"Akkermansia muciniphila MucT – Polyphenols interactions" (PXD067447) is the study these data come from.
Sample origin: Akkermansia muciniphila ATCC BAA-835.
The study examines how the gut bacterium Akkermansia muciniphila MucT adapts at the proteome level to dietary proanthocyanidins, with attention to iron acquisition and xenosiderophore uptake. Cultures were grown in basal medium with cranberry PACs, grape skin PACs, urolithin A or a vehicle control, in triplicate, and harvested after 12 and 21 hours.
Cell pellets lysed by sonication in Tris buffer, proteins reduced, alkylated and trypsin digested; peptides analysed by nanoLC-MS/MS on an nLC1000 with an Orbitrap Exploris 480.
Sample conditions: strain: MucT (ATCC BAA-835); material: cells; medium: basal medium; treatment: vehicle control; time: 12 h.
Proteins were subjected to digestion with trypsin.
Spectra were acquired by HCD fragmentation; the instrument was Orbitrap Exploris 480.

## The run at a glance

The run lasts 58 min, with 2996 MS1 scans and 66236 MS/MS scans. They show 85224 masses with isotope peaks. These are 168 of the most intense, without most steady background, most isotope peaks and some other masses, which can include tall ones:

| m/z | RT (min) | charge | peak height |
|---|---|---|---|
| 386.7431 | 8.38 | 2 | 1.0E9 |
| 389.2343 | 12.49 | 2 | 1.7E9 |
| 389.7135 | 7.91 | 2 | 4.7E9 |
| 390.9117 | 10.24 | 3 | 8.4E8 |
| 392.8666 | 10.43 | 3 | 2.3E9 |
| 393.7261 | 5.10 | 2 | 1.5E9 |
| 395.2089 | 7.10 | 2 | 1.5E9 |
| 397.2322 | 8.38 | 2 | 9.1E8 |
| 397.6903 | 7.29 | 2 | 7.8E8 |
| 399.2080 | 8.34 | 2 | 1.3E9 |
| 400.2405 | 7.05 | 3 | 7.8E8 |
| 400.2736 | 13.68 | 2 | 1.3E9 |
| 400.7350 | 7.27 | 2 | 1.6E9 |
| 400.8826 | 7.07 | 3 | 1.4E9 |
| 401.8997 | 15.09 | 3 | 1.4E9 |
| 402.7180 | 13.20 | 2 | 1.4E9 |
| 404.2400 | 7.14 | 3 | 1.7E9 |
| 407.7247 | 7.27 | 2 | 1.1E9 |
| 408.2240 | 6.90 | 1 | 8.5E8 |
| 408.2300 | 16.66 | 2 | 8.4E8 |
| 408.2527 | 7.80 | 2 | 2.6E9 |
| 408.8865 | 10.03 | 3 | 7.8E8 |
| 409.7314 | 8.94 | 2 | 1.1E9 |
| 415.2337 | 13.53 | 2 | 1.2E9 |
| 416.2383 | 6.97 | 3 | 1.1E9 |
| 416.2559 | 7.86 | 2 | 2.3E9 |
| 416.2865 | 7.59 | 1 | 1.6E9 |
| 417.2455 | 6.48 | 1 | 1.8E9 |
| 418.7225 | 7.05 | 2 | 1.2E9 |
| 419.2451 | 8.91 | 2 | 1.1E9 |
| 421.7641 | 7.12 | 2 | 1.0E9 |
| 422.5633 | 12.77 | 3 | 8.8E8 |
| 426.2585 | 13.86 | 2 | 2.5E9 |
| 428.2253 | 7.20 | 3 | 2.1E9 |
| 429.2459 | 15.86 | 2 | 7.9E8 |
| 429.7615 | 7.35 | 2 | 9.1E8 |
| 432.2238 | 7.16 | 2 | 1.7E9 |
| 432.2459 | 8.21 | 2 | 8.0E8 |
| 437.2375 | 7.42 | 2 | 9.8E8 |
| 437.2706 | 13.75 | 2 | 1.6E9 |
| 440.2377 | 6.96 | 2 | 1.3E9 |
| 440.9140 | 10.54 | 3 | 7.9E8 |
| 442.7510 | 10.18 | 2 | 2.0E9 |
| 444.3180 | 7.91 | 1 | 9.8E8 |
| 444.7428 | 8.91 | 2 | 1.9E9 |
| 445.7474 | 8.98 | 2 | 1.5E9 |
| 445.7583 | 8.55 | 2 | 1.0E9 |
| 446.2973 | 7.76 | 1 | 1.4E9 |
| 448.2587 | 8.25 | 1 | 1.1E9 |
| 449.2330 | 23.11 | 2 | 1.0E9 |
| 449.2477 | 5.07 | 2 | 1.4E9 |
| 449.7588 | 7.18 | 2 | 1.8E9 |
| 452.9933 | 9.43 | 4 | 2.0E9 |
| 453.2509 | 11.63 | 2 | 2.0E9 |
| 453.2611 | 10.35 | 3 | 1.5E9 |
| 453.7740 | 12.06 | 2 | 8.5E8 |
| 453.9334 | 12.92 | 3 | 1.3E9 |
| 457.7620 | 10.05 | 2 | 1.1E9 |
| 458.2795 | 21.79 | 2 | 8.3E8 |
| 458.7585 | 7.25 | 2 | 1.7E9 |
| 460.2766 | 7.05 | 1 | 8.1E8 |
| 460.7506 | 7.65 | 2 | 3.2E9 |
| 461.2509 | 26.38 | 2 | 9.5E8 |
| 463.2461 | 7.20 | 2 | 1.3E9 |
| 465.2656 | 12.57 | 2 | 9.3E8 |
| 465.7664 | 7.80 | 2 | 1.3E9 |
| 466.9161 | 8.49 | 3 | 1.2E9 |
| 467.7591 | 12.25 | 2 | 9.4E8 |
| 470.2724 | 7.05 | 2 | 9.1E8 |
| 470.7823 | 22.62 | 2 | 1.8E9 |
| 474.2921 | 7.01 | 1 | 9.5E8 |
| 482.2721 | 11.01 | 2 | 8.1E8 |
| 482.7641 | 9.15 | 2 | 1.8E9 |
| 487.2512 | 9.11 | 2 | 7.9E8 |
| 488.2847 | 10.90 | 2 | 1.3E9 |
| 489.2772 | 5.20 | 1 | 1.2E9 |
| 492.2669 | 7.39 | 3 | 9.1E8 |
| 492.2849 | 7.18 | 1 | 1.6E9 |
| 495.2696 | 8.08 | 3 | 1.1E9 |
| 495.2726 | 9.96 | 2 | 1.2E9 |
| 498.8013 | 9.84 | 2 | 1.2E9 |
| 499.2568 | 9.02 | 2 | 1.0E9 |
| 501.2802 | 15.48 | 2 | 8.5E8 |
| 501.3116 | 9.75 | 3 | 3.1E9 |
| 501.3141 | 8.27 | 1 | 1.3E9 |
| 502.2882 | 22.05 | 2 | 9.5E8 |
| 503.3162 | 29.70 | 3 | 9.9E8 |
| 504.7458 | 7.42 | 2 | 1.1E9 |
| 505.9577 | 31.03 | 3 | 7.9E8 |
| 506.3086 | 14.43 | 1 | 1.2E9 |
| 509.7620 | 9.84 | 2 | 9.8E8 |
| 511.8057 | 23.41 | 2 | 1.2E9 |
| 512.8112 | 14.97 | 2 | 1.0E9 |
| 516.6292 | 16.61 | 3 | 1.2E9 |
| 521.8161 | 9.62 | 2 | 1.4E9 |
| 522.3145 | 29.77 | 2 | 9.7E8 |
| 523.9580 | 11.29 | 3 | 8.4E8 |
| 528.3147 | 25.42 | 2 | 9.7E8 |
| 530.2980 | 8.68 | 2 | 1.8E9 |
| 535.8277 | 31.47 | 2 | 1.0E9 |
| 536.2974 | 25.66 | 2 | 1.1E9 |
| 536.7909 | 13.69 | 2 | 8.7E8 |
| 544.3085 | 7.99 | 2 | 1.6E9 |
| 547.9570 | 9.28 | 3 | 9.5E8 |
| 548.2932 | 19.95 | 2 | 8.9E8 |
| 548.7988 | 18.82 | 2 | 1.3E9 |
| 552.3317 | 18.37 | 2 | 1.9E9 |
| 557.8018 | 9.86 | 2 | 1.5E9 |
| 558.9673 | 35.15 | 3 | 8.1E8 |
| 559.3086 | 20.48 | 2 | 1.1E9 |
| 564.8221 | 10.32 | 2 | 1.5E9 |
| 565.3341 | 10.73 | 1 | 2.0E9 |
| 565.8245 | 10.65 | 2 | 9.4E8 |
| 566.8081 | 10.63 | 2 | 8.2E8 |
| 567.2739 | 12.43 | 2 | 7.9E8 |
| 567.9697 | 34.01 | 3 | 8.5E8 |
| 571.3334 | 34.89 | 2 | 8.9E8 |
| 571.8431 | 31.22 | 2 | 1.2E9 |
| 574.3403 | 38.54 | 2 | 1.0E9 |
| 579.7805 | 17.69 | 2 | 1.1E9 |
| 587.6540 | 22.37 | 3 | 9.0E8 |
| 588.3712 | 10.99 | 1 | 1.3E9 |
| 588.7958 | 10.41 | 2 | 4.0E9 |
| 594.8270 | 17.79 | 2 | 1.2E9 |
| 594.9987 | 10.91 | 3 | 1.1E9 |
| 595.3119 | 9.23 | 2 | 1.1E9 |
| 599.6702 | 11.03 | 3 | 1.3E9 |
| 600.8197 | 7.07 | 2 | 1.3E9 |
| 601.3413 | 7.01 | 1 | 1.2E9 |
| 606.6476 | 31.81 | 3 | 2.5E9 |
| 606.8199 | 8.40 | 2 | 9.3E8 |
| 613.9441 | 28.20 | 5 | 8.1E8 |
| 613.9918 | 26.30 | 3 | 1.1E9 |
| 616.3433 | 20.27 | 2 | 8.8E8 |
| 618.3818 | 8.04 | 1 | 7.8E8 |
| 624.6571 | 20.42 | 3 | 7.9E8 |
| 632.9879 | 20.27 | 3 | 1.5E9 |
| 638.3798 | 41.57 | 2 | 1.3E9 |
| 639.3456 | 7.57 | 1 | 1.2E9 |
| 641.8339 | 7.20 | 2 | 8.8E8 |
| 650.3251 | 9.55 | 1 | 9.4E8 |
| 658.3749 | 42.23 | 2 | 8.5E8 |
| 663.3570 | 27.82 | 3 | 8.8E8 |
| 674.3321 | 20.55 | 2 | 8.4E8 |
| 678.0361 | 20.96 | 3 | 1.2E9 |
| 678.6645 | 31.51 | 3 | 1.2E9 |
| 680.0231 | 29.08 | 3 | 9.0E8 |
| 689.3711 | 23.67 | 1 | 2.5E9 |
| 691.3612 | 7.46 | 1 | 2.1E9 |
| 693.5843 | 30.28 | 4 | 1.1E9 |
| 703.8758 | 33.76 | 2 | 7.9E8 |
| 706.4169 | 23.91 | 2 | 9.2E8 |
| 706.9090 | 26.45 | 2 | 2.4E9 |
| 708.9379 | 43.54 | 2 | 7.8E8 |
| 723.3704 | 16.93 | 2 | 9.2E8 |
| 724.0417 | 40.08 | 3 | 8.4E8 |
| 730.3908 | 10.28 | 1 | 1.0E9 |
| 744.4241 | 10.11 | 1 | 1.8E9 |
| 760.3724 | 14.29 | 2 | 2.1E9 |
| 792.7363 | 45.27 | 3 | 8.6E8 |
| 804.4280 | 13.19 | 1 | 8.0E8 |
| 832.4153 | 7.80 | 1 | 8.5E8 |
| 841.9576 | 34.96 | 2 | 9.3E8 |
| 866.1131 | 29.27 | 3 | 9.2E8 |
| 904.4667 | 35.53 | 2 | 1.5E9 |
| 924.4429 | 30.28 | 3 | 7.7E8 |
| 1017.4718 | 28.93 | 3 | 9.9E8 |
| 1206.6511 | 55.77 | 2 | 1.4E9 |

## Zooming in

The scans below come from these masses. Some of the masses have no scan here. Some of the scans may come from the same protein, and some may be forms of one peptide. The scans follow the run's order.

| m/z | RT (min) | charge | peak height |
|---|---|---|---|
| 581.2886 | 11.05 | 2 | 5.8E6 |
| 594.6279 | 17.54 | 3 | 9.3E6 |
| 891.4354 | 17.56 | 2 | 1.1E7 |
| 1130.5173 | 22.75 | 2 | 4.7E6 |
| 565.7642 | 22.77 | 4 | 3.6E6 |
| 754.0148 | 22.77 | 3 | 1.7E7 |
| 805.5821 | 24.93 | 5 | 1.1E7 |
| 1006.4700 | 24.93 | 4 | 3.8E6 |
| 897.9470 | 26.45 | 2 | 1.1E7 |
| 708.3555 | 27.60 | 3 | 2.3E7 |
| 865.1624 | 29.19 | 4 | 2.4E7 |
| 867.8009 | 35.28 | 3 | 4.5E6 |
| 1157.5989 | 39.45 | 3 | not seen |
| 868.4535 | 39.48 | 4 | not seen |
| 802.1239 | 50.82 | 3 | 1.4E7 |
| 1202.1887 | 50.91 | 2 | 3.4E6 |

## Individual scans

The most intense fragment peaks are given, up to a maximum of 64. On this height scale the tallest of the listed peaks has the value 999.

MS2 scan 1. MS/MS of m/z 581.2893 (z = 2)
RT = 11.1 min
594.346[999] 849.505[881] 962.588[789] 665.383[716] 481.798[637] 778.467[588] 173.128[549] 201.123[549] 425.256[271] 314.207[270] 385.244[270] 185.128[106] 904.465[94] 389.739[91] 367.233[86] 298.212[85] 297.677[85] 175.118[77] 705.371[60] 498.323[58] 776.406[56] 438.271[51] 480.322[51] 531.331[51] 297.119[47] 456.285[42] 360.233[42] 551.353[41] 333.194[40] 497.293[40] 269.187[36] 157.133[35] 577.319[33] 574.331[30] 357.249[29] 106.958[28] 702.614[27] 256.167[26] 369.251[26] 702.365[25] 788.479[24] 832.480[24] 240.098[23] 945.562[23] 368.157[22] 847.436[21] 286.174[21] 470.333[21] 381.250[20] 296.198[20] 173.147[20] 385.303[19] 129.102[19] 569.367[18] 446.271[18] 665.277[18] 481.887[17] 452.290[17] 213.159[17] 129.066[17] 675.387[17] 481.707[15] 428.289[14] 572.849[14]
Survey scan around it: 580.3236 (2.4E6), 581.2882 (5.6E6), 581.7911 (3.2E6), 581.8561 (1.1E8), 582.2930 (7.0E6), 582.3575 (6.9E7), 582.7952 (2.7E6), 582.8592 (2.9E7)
Fragment assignments: 175.12 is y1; 240.10 is b2-H2O; 297.12 is b3-H2O; 368.16 is b4-H2O; 446.27 is y4; 574.33 is y5; 705.37 is y6; 776.41 is y7; 847.44 is y8; 904.47 is y9
Putative peptide: EQGAAMQTAVR
Confidence: highly likely, 90%
Source protein: Hydroxyethylthiazole kinase (thiM, B2UP55)
Probable second peptide in the scan: TVIALAPHGKR (2+), giving 201.12 is b2; 314.21 is b3; 360.23 is y3; 385.24 is b4; 497.29 is y4; 569.37 is b6; 594.35 is y5; 665.38 is y6; 778.47 is y7; 849.51 is y8; 962.59 is y9

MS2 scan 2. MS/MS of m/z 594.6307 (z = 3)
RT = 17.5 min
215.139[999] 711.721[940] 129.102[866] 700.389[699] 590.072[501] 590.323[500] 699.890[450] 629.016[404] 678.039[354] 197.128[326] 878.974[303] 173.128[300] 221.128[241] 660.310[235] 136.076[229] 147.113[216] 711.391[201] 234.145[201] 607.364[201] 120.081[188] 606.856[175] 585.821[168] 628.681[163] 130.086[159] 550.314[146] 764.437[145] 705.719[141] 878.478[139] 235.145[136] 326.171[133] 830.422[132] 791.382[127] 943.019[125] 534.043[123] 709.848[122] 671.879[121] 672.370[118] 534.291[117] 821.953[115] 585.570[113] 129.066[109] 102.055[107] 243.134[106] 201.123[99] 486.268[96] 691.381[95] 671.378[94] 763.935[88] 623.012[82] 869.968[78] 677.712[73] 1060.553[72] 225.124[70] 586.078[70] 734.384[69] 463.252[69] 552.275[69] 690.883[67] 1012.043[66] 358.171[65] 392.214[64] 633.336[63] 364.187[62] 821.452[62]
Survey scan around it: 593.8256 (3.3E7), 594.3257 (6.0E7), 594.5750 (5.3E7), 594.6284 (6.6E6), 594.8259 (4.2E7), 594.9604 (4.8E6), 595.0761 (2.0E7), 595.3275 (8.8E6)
Fragment assignments: 102.06 is Imm-E; 136.08 is Imm-Y; 173.13 is a2; 201.12 is b2; 364.19 is b3; 463.25 is b4; 552.28 is y10 2+; 660.31 is y12 2+; 709.85 is y13 2+; 791.38 is y14 2+
Putative peptide: SLYVTDSDNGQGLEKR
Confidence: highly likely, 90%
Source protein: Ig protease IdeS domain-containing protein (Amuc_0646, B2UPK6)

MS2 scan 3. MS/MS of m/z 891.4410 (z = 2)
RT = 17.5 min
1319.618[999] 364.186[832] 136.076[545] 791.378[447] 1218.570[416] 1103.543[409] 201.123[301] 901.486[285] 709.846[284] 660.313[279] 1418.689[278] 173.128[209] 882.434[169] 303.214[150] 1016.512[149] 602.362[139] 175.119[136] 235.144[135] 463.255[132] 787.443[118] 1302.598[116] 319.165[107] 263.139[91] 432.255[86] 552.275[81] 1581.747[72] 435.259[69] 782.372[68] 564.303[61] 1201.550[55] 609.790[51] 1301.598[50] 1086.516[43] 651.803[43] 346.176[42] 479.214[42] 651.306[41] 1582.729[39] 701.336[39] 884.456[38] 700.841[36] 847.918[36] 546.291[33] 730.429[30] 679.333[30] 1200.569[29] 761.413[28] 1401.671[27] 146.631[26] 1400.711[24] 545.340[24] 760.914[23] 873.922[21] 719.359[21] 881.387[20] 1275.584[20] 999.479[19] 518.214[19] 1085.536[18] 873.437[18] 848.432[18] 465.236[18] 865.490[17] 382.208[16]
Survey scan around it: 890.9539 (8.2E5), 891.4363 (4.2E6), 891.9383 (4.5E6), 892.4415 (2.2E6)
Same neutral mass as scan 2, at another charge and at about the same time. The peaks in common include that scan's b2, b3, b4, y10 2+, y12 2+, y13 2+ and y14 2+.
Fragment assignments: 136.08 is Imm-Y; 173.13 is a2; 175.12 is y1; 201.12 is b2; 235.14 is internal YV-CO; 263.14 is internal YV; 303.21 is y2; 346.18 is b3-H2O; 364.19 is b3; 432.26 is y3; 435.26 is a4; 463.26 is b4; 479.21 is internal YVTD; 545.34 is y4; 546.29 is b5-H2O; 552.28 is y10 2+; 564.30 is b5; 602.36 is y5; 609.79 is y11 2+; 651.31 is y12-H2O 2+; 651.80 is y12-NH3 2+; 660.31 is y12 2+; 679.33 is b6; 700.84 is y13-H2O 2+; 701.34 is y13-NH3 2+; 709.85 is y13 2+; 782.37 is y14-H2O 2+; 787.44 is y7; 791.38 is y14 2+; 847.92 is y15 2+; 881.39 is b8; 882.43 is precursor-H2O 2+; 884.46 is y8-NH3; 901.49 is y8; 999.48 is y9-NH3; 1016.51 is y9; 1085.54 is y10-H2O; 1086.52 is y10-NH3; 1103.54 is y10; 1200.57 is y11-H2O; 1201.55 is y11-NH3; 1218.57 is y11; 1301.60 is y12-H2O; 1302.60 is y12-NH3; 1319.62 is y12; 1401.67 is y13-NH3; 1418.69 is y13; 1581.75 is y14
Putative peptide: SLYVTDSDNGQGLEKR
Confidence: almost certain, 99%
Source protein: Ig protease IdeS domain-containing protein (Amuc_0646, B2UPK6)

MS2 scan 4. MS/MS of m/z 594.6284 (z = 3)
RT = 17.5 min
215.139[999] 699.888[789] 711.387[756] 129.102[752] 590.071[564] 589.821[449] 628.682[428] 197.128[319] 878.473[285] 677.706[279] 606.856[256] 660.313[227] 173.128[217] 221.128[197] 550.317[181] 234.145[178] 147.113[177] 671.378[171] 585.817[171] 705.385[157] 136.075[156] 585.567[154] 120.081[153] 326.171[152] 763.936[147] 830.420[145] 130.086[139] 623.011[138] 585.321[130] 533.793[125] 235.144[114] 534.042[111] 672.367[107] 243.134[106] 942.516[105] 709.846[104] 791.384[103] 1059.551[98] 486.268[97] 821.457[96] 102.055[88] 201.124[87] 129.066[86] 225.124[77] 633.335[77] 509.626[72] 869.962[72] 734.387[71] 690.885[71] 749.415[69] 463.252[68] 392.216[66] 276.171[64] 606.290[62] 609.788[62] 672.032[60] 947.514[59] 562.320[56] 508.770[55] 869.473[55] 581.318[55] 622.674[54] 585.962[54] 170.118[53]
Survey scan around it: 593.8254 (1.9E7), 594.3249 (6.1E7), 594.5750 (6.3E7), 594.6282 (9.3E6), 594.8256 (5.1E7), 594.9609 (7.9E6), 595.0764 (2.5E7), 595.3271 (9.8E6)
The same neutral mass as scan 3, in a different charge state and at about the same time. Shared peaks include scan 3's b2, b4, y11 2+, y12 2+, y13 2+ and y14 2+.
Fragment assignments: 102.06 is Imm-E; 136.08 is Imm-Y; 173.13 is a2; 201.12 is b2; 463.25 is b4; 609.79 is y11 2+; 660.31 is y12 2+; 709.85 is y13 2+; 791.38 is y14 2+
Putative peptide: SLYVTDSDNGQGLEKR
Confidence: highly likely, 90%
Source protein: Ig protease IdeS domain-containing protein (Amuc_0646, B2UPK6)

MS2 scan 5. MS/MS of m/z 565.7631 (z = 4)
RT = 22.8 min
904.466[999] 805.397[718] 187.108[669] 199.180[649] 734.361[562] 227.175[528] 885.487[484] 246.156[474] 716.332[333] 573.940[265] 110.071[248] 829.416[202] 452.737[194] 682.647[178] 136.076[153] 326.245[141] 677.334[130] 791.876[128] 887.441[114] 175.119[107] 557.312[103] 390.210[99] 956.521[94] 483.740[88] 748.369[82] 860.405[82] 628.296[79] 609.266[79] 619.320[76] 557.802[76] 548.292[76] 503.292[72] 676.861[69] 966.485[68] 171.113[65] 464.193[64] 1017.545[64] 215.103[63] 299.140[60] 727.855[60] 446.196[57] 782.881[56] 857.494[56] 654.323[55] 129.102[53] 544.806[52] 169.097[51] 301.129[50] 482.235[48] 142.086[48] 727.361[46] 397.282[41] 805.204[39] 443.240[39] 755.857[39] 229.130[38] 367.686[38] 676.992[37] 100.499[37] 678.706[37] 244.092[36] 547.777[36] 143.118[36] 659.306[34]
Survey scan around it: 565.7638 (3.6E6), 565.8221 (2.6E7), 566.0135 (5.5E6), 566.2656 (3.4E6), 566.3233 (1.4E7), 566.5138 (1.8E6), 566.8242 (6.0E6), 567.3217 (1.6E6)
Fragment assignments: 110.07 is Imm-H; 136.08 is Imm-Y; 175.12 is y1; 187.11 is a2; 215.10 is b2; 443.24 is y4; 464.19 is internal YYH; 483.74 is y9 2+; 573.94 is y16 3+; 619.32 is y12 2+; 628.30 is y17 3+; 659.31 is y6; 682.65 is y18 3+; 716.33 is y7; 727.36 is y14 2+; 782.88 is y15-H2O 2+; 791.88 is y15 2+; 829.42 is y8; 860.41 is y16 2+; 966.49 is y9
Putative peptide: DVYYHETDGTLHLGSENGPR
Confidence: almost certain, 99%
Source protein: Ig protease IdeS domain-containing protein (Amuc_0646, B2UPK6)
Probable second peptide in the scan: LIRELMEAR (2+), giving 227.18 is b2; 246.16 is y2; 748.37 is y6; 885.49 is b7; 904.47 is y7; 956.52 is b8; 1017.55 is y8

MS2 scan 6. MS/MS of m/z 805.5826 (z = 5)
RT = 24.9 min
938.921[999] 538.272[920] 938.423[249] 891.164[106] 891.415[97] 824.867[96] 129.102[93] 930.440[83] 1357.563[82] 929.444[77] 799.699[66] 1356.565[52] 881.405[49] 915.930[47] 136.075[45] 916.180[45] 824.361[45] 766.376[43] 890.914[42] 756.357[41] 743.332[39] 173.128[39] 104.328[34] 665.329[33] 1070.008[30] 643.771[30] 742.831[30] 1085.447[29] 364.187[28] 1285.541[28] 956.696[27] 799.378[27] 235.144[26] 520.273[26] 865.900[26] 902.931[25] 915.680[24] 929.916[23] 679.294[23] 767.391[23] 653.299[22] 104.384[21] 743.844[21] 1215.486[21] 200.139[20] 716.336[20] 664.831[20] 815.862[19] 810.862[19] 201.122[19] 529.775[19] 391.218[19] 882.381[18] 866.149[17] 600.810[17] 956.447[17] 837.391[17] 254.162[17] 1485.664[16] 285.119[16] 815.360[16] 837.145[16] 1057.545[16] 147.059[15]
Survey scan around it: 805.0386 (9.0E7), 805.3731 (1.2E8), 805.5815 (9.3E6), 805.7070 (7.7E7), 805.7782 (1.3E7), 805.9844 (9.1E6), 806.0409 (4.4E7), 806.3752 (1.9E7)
Fragment assignments: 136.08 is Imm-Y; 173.13 is a2; 201.12 is b2; 254.16 is y2-H2O; 364.19 is b3; 716.34 is y7; 766.38 is b7; 881.41 is b8; 929.44 is y24 3+
Putative peptide: SLYVTDSDNGQGLEKRDVYYHETDGTLHLGSENGPR as its M+1 isotope
Confidence: about even, 45%
Competing matches: SLYVTDSDN(+0.98)GQGLEKRDVYYHETDGTLHLGSENGPR, less likely, 10%
Source protein: Ig protease IdeS domain-containing protein (Amuc_0646, B2UPK6), if the peptide is right

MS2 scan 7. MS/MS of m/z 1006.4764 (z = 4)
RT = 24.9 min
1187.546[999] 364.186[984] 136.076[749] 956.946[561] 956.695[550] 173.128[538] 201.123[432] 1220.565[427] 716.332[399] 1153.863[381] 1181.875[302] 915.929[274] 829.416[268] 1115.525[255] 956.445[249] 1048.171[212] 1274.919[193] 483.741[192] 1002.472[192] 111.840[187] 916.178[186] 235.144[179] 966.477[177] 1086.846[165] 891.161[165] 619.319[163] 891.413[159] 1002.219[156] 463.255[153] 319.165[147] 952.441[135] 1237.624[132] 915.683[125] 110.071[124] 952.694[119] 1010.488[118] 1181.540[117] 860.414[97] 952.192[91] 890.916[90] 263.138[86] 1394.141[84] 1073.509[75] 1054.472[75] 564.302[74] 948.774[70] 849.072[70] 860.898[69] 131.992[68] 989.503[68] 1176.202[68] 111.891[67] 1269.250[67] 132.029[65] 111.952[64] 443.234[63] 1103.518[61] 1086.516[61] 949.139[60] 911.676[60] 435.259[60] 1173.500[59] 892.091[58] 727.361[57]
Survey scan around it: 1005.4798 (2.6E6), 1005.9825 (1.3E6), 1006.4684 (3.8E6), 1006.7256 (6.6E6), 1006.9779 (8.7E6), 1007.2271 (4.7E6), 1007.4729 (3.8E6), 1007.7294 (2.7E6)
Against scan 5, this peptide measures about 1762.85 Da heavier. Recurring here: that scan's y4, y7, y8, y9, y9 2+, y12 2+, y14 2+ and y16 2+.
Fragment assignments: 110.07 is Imm-H; 136.08 is Imm-Y; 173.13 is a2; 201.12 is b2; 235.14 is internal YV-CO; 263.14 is internal YV; 364.19 is b3; 435.26 is a4; 443.23 is y4; 463.26 is b4; 483.74 is y9 2+; 564.30 is b5; 619.32 is y12 2+; 716.33 is y7; 727.36 is y14 2+; 829.42 is y8; 860.41 is y16 2+; 915.68 is y33 4+; 915.93 is y33 4+ isotope; 916.18 is y33 4+ 2nd isotope; 956.45 is y34 4+; 956.70 is y34 4+ isotope; 956.95 is y34 4+ 2nd isotope; 966.48 is y9; 1002.22 is precursor-NH3 4+; 1002.47 is precursor-NH3 4+ isotope; 1048.17 is y28 3+; 1086.52 is y29 3+; 1086.85 is y29 3+ isotope; 1115.53 is y30 3+; 1153.86 is y31 3+; 1187.55 is y32 3+; 1220.57 is y33 3+; 1237.62 is y12; 1274.92 is y34 3+
Putative peptide: SLYVTDSDNGQGLEKRDVYYHETDGTLHLGSENGPR
Confidence: highly likely, 90%
Source protein: Ig protease IdeS domain-containing protein (Amuc_0646, B2UPK6)

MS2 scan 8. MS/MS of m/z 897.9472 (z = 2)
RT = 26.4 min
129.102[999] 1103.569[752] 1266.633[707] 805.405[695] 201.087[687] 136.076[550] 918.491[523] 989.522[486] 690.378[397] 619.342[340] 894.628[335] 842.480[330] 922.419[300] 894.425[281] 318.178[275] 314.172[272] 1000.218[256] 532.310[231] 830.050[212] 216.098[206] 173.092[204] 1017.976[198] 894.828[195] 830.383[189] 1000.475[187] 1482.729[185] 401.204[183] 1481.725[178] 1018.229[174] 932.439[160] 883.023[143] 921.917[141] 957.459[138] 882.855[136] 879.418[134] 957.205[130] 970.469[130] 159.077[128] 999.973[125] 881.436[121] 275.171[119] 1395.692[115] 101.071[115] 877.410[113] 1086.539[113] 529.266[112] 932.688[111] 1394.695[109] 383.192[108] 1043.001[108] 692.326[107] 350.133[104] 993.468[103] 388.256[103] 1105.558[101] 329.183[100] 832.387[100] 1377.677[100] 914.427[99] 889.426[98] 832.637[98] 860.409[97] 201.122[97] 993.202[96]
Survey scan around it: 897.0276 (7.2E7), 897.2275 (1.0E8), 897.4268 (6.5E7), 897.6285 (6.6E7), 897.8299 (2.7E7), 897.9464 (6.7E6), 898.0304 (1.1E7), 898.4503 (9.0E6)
Fragment assignments: 101.07 is Imm-Q; 129.10 is y1-H2O; 136.08 is Imm-Y; 159.08 is internal AS; 173.09 is a2; 201.09 is b2; 201.12 is internal LS; 216.10 is internal SQ; 275.17 is y2; 314.17 is b3; 329.18 is internal LSQ; 383.19 is b4-H2O; 388.26 is y3; 401.20 is b4; 529.27 is b5; 532.31 is y5; 619.34 is y6; 690.38 is y7; 692.33 is b6; 805.41 is y8; 877.41 is b8; 918.49 is y9; 989.52 is y10; 1086.54 is y11-NH3; 1103.57 is y11; 1266.63 is y12; 1377.68 is y13-NH3; 1394.70 is y13; 1395.69 is y13 isotope; 1481.73 is y14; 1482.73 is y14 isotope
Putative peptide: AELSQYNALDASGSLQK
Confidence: almost certain, 99%
Source protein: Band 7 protein (Amuc_1175, B2URB5)

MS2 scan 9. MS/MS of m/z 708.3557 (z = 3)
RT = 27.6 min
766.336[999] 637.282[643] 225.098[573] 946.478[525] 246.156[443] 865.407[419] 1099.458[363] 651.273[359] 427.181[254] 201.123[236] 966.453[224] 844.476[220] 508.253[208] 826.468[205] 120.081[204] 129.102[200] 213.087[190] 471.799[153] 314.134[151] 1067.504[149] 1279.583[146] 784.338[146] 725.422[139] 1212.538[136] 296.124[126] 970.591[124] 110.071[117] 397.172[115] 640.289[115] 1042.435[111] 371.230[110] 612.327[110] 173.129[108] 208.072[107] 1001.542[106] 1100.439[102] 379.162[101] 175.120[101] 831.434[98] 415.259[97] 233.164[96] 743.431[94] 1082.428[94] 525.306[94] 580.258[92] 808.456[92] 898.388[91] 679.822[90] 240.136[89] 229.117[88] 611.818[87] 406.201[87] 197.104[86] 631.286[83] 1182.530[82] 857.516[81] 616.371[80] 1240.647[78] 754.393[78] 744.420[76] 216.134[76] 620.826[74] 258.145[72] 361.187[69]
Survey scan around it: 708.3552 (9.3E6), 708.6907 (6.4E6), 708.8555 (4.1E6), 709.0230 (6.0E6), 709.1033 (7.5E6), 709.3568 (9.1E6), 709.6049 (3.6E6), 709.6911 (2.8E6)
Fragment assignments: 120.08 is Imm-F; 175.12 is y1; 201.12 is a2; 213.09 is internal PD; 216.13 is internal SK; 229.12 is b2; 246.16 is y2; 296.12 is internal TPD-H2O; 314.13 is internal TPD; 361.19 is y3; 508.25 is y4; 525.31 is b5-H2O; 620.83 is b12-H2O 2+; 631.29 is y11-H2O 2+; 640.29 is y11 2+; 725.42 is b7-H2O; 743.43 is b7; 766.34 is y6; 826.47 is b8-H2O; 844.48 is b8; 865.41 is y7; 966.45 is y8; 1067.50 is y9; 1182.53 is y10; 1240.65 is b12-H2O; 1279.58 is y11
Putative peptide: EVSKVSITPDTTVEEFDAR
Confidence: almost certain, 99%
Source protein: Band 7 protein (Amuc_1175, B2URB5)

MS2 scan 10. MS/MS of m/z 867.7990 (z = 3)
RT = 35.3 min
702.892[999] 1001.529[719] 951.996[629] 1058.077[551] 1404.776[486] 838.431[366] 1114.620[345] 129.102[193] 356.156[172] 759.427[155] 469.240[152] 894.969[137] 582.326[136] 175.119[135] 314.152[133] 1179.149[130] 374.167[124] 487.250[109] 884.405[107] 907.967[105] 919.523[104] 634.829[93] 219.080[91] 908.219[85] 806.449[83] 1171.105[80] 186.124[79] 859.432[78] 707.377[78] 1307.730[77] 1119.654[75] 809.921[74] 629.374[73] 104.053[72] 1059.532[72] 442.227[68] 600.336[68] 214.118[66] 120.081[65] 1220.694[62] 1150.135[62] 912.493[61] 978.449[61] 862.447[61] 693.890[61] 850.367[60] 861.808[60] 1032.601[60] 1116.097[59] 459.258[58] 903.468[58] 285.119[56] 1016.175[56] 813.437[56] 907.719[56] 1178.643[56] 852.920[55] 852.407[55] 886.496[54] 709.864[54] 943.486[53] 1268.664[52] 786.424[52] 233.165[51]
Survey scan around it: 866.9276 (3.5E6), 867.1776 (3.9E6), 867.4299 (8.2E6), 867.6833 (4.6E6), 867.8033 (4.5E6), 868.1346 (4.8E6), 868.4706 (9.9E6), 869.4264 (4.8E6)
Fragment assignments: 104.05 is Imm-M; 175.12 is y1; 186.12 is internal VN-CO; 214.12 is internal VN; 285.12 is b4-H2O; 356.16 is b5-H2O; 374.17 is b5; 459.26 is a6; 469.24 is b6-H2O; 487.25 is b6; 582.33 is b7-H2O; 600.34 is b7; 709.86 is y13 2+; 809.92 is y15 2+; 838.43 is y16 2+; 894.97 is y17 2+; 943.49 is y18-NH3 2+; 952.00 is y18 2+; 1001.53 is y19 2+; 1058.08 is y20 2+; 1114.62 is y21 2+; 1150.14 is y22 2+; 1178.64 is y23 2+; 1179.15 is y23 2+ isotope
Putative peptide: SGTGALLVNLGTVTREQGAAMQTAVR
Confidence: highly likely, 90%
Source protein: Hydroxyethylthiazole kinase (thiM, B2UP55)
Probable second peptide in the scan: MSIPSTSLLVDSMVKK (2+), giving 219.08 is b2; 707.38 is y6; 806.45 is y7; 919.52 is y8; 1220.69 is y11; 1307.73 is y12; 1404.78 is y13

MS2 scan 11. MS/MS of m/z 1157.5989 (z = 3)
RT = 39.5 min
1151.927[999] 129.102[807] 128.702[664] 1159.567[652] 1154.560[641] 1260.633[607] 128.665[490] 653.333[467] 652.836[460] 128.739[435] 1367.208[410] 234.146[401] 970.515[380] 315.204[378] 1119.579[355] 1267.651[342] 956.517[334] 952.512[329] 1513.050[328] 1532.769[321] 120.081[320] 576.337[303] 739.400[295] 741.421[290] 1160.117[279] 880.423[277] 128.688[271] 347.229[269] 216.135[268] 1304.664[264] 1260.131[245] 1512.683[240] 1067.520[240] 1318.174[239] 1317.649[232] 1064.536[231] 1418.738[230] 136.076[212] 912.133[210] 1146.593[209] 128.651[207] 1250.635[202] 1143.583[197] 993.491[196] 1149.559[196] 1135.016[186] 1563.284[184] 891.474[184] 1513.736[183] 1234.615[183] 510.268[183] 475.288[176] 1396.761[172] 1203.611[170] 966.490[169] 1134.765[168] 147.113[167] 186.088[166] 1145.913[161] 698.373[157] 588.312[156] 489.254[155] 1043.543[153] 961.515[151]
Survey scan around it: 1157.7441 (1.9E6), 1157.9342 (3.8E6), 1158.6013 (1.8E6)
Fragment assignments: 129.10 is y1-H2O; 136.08 is Imm-Y; 147.11 is y1; 216.14 is y2-H2O; 234.15 is y2; 347.23 is y3; 475.29 is y4; 576.34 is y5; 652.84 is b12 2+; 653.33 is b12 2+ isotope; 698.37 is y12 2+; 739.40 is y6; 741.42 is b7; 952.51 is y8; 956.52 is b9; 1119.58 is b10; 1151.93 is precursor-NH3 3+; 1154.56 is y10; 1250.64 is y11-NH3; 1260.13 is b24 2+; 1260.63 is b24 2+ isotope; 1267.65 is y11; 1304.66 is b12; 1513.74 is y28-NH3 2+; 1532.77 is b14
Putative peptide: TAVRAELSQYNALDASGSLQKISDNVYTQLSK
Confidence: almost certain, 99%
Source protein: Band 7 protein (Amuc_1175, B2URB5)

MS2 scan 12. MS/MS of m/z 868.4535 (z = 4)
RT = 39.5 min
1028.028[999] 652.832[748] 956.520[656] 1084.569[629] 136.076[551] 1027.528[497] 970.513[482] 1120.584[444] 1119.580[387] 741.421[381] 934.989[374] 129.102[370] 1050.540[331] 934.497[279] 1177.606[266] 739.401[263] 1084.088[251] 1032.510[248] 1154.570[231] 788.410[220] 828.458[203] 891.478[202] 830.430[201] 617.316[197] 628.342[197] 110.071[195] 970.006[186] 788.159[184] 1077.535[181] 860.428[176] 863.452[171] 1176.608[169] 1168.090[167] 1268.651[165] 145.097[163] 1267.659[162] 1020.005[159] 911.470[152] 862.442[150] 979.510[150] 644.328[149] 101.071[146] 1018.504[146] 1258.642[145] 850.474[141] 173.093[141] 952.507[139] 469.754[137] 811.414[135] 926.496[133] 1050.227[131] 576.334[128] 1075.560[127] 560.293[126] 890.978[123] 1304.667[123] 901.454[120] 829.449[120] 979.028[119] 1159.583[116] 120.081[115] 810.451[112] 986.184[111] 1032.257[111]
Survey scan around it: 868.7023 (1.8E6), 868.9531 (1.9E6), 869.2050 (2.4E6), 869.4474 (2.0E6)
The same neutral mass as scan 11, in a different charge state and at about the same time. Recurring here: that scan's b10, b12, b12 2+, y5, y6, y8, y10 and y11.
Fragment assignments: 101.07 is Imm-Q; 129.10 is y1-H2O; 136.08 is Imm-Y; 145.10 is a2; 173.09 is b2; 469.75 is b9-H2O 2+; 560.29 is b10 2+; 576.33 is y5; 617.32 is b11 2+; 628.34 is b6; 644.33 is b12-NH3 2+; 652.83 is b12 2+; 739.40 is y6; 741.42 is b7; 810.45 is b8-H2O; 828.46 is b8; 890.98 is y16 2+; 891.48 is y16 2+ isotope; 911.47 is b26 3+; 934.50 is y17 2+; 952.51 is y8; 956.52 is b9; 970.01 is y18 2+; 1027.53 is y19 2+; 1028.03 is y19 2+ isotope; 1075.56 is y20-NH3 2+; 1119.58 is b10; 1120.58 is b10 isotope; 1154.57 is y10; 1168.09 is y22-NH3 2+; 1176.61 is y22 2+; 1267.66 is y11; 1304.67 is b12
Putative peptide: TAVRAELSQYNALDASGSLQKISDNVYTQLSK
Confidence: almost certain, 99%
Source protein: Band 7 protein (Amuc_1175, B2URB5)

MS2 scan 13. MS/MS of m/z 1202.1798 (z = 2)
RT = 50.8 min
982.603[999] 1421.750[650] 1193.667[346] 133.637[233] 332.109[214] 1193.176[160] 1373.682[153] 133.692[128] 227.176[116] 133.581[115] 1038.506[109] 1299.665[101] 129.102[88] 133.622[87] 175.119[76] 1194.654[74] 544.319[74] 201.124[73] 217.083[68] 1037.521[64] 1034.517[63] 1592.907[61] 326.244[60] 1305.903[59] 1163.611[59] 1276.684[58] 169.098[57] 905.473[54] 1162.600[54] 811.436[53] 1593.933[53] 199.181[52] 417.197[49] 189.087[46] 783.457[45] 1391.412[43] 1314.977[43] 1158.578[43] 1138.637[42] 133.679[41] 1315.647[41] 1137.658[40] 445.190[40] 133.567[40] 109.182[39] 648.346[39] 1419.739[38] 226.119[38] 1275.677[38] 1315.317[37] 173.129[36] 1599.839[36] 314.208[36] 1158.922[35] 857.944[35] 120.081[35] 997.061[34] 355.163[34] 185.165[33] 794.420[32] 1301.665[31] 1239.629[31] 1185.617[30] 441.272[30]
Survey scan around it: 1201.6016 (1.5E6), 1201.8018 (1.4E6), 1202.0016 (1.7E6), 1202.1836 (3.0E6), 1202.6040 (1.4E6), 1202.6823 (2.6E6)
Fragment assignments: 173.13 is internal LS-CO; 175.12 is y1; 201.12 is internal LS; 314.21 is internal LSL; 794.42 is b7-NH3; 811.44 is b7; 982.60 is y10; 1137.66 is y21 2+; 1193.18 is precursor-H2O 2+; 1193.67 is precursor-NH3 2+; 1421.75 is b12; 1592.91 is y15; 1599.84 is b14-H2O
Putative peptide: EANRLNIPWVLDPVAVGALSLR
Confidence: about even, 60%
Source protein: Hydroxyethylthiazole kinase (thiM, B2UP55), if the peptide is right

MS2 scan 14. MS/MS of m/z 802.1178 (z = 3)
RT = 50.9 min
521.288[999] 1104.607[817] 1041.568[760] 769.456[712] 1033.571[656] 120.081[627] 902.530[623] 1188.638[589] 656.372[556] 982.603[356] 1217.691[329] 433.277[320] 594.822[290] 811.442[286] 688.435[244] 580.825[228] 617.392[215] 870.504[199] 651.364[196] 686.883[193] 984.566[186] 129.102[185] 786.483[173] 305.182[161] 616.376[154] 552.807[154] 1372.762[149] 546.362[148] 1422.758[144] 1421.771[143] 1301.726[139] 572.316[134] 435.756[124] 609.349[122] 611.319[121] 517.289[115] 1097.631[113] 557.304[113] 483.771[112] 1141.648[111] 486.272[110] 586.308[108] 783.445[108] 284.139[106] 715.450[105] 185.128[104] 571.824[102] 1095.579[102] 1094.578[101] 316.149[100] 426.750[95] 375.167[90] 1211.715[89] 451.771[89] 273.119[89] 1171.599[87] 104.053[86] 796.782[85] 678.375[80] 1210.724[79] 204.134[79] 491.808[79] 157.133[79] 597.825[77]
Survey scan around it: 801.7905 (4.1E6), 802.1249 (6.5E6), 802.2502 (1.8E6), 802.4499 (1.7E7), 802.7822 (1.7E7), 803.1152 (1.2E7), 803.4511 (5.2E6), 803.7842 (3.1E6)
Fragment assignments: 491.81 is y10 2+; 616.38 is y6; 715.45 is y7; 769.46 is y8-NH3; 783.45 is a7; 786.48 is y8; 811.44 is b7; 982.60 is y10; 1094.58 is b9; 1095.58 is b9 isotope; 1097.63 is y11; 1210.72 is y12; 1421.77 is b12
Putative peptide: EANRLNIPWVLDPVAVGALSLR as its M+1 isotope
Confidence: less likely, 30%
Competing matches: EANRLN(+0.98)IPWVLDPVAVGALSLR, less likely, 5%; EAN(+0.98)RLNIPWVLDPVAVGALSLR, less likely, 5%
Source protein: Hydroxyethylthiazole kinase (thiM, B2UP55), if the peptide is right

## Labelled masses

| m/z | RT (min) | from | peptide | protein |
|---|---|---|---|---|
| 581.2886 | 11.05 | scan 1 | EQGAAMQTAVR | thiM |
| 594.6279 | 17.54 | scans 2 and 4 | SLYVTDSDNGQGLEKR | Ig protease IdeS domain-containing protein (B2UPK6) |
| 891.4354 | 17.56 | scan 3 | SLYVTDSDNGQGLEKR | Ig protease IdeS domain-containing protein (B2UPK6) |
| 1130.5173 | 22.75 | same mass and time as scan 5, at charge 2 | DVYYHETDGTLHLGSENGPR | Ig protease IdeS domain-containing protein (B2UPK6) |
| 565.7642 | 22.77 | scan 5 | DVYYHETDGTLHLGSENGPR | Ig protease IdeS domain-containing protein (B2UPK6) |
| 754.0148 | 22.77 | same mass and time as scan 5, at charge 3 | DVYYHETDGTLHLGSENGPR | Ig protease IdeS domain-containing protein (B2UPK6) |
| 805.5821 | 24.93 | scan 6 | SLYVTDSDNGQGLEKRDVYYHETDGTLHLGSENGPR as its M+1 isotope (only a guess) | Ig protease IdeS domain-containing protein (B2UPK6), if the peptide is right |
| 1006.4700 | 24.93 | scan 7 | SLYVTDSDNGQGLEKRDVYYHETDGTLHLGSENGPR | Ig protease IdeS domain-containing protein (B2UPK6) |
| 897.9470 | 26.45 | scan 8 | AELSQYNALDASGSLQK | Band 7 protein (B2URB5) |
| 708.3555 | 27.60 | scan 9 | EVSKVSITPDTTVEEFDAR | Band 7 protein (B2URB5) |
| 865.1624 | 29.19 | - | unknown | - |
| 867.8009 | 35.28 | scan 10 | SGTGALLVNLGTVTREQGAAMQTAVR | thiM |
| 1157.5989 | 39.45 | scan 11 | TAVRAELSQYNALDASGSLQKISDNVYTQLSK | Band 7 protein (B2URB5) |
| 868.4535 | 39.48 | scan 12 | TAVRAELSQYNALDASGSLQKISDNVYTQLSK | Band 7 protein (B2URB5) |
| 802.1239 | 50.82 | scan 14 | EANRLNIPWVLDPVAVGALSLR as its M+1 isotope (only a guess) | thiM, if the peptide is right |
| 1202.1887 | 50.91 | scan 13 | EANRLNIPWVLDPVAVGALSLR (uncertain) | thiM, if the peptide is right |

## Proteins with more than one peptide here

- Scans 1 and 10: 2 peptides of Hydroxyethylthiazole kinase (thiM, B2UP55). These scans cover residues 63-88 of its 271 residues. Scans 13 and 14 may belong here too.
- Scans 2, 3, 4, 5 and 7: 3 peptides of Ig protease IdeS domain-containing protein (Amuc_0646, B2UPK6). These scans cover residues 211-246 of its 285 residues. Scan 6 may belong here too.
- Scans 8, 9, 11 and 12: 3 peptides of Band 7 protein (Amuc_1175, B2URB5). These scans cover residues 72-90 and 158-189 of its 350 residues.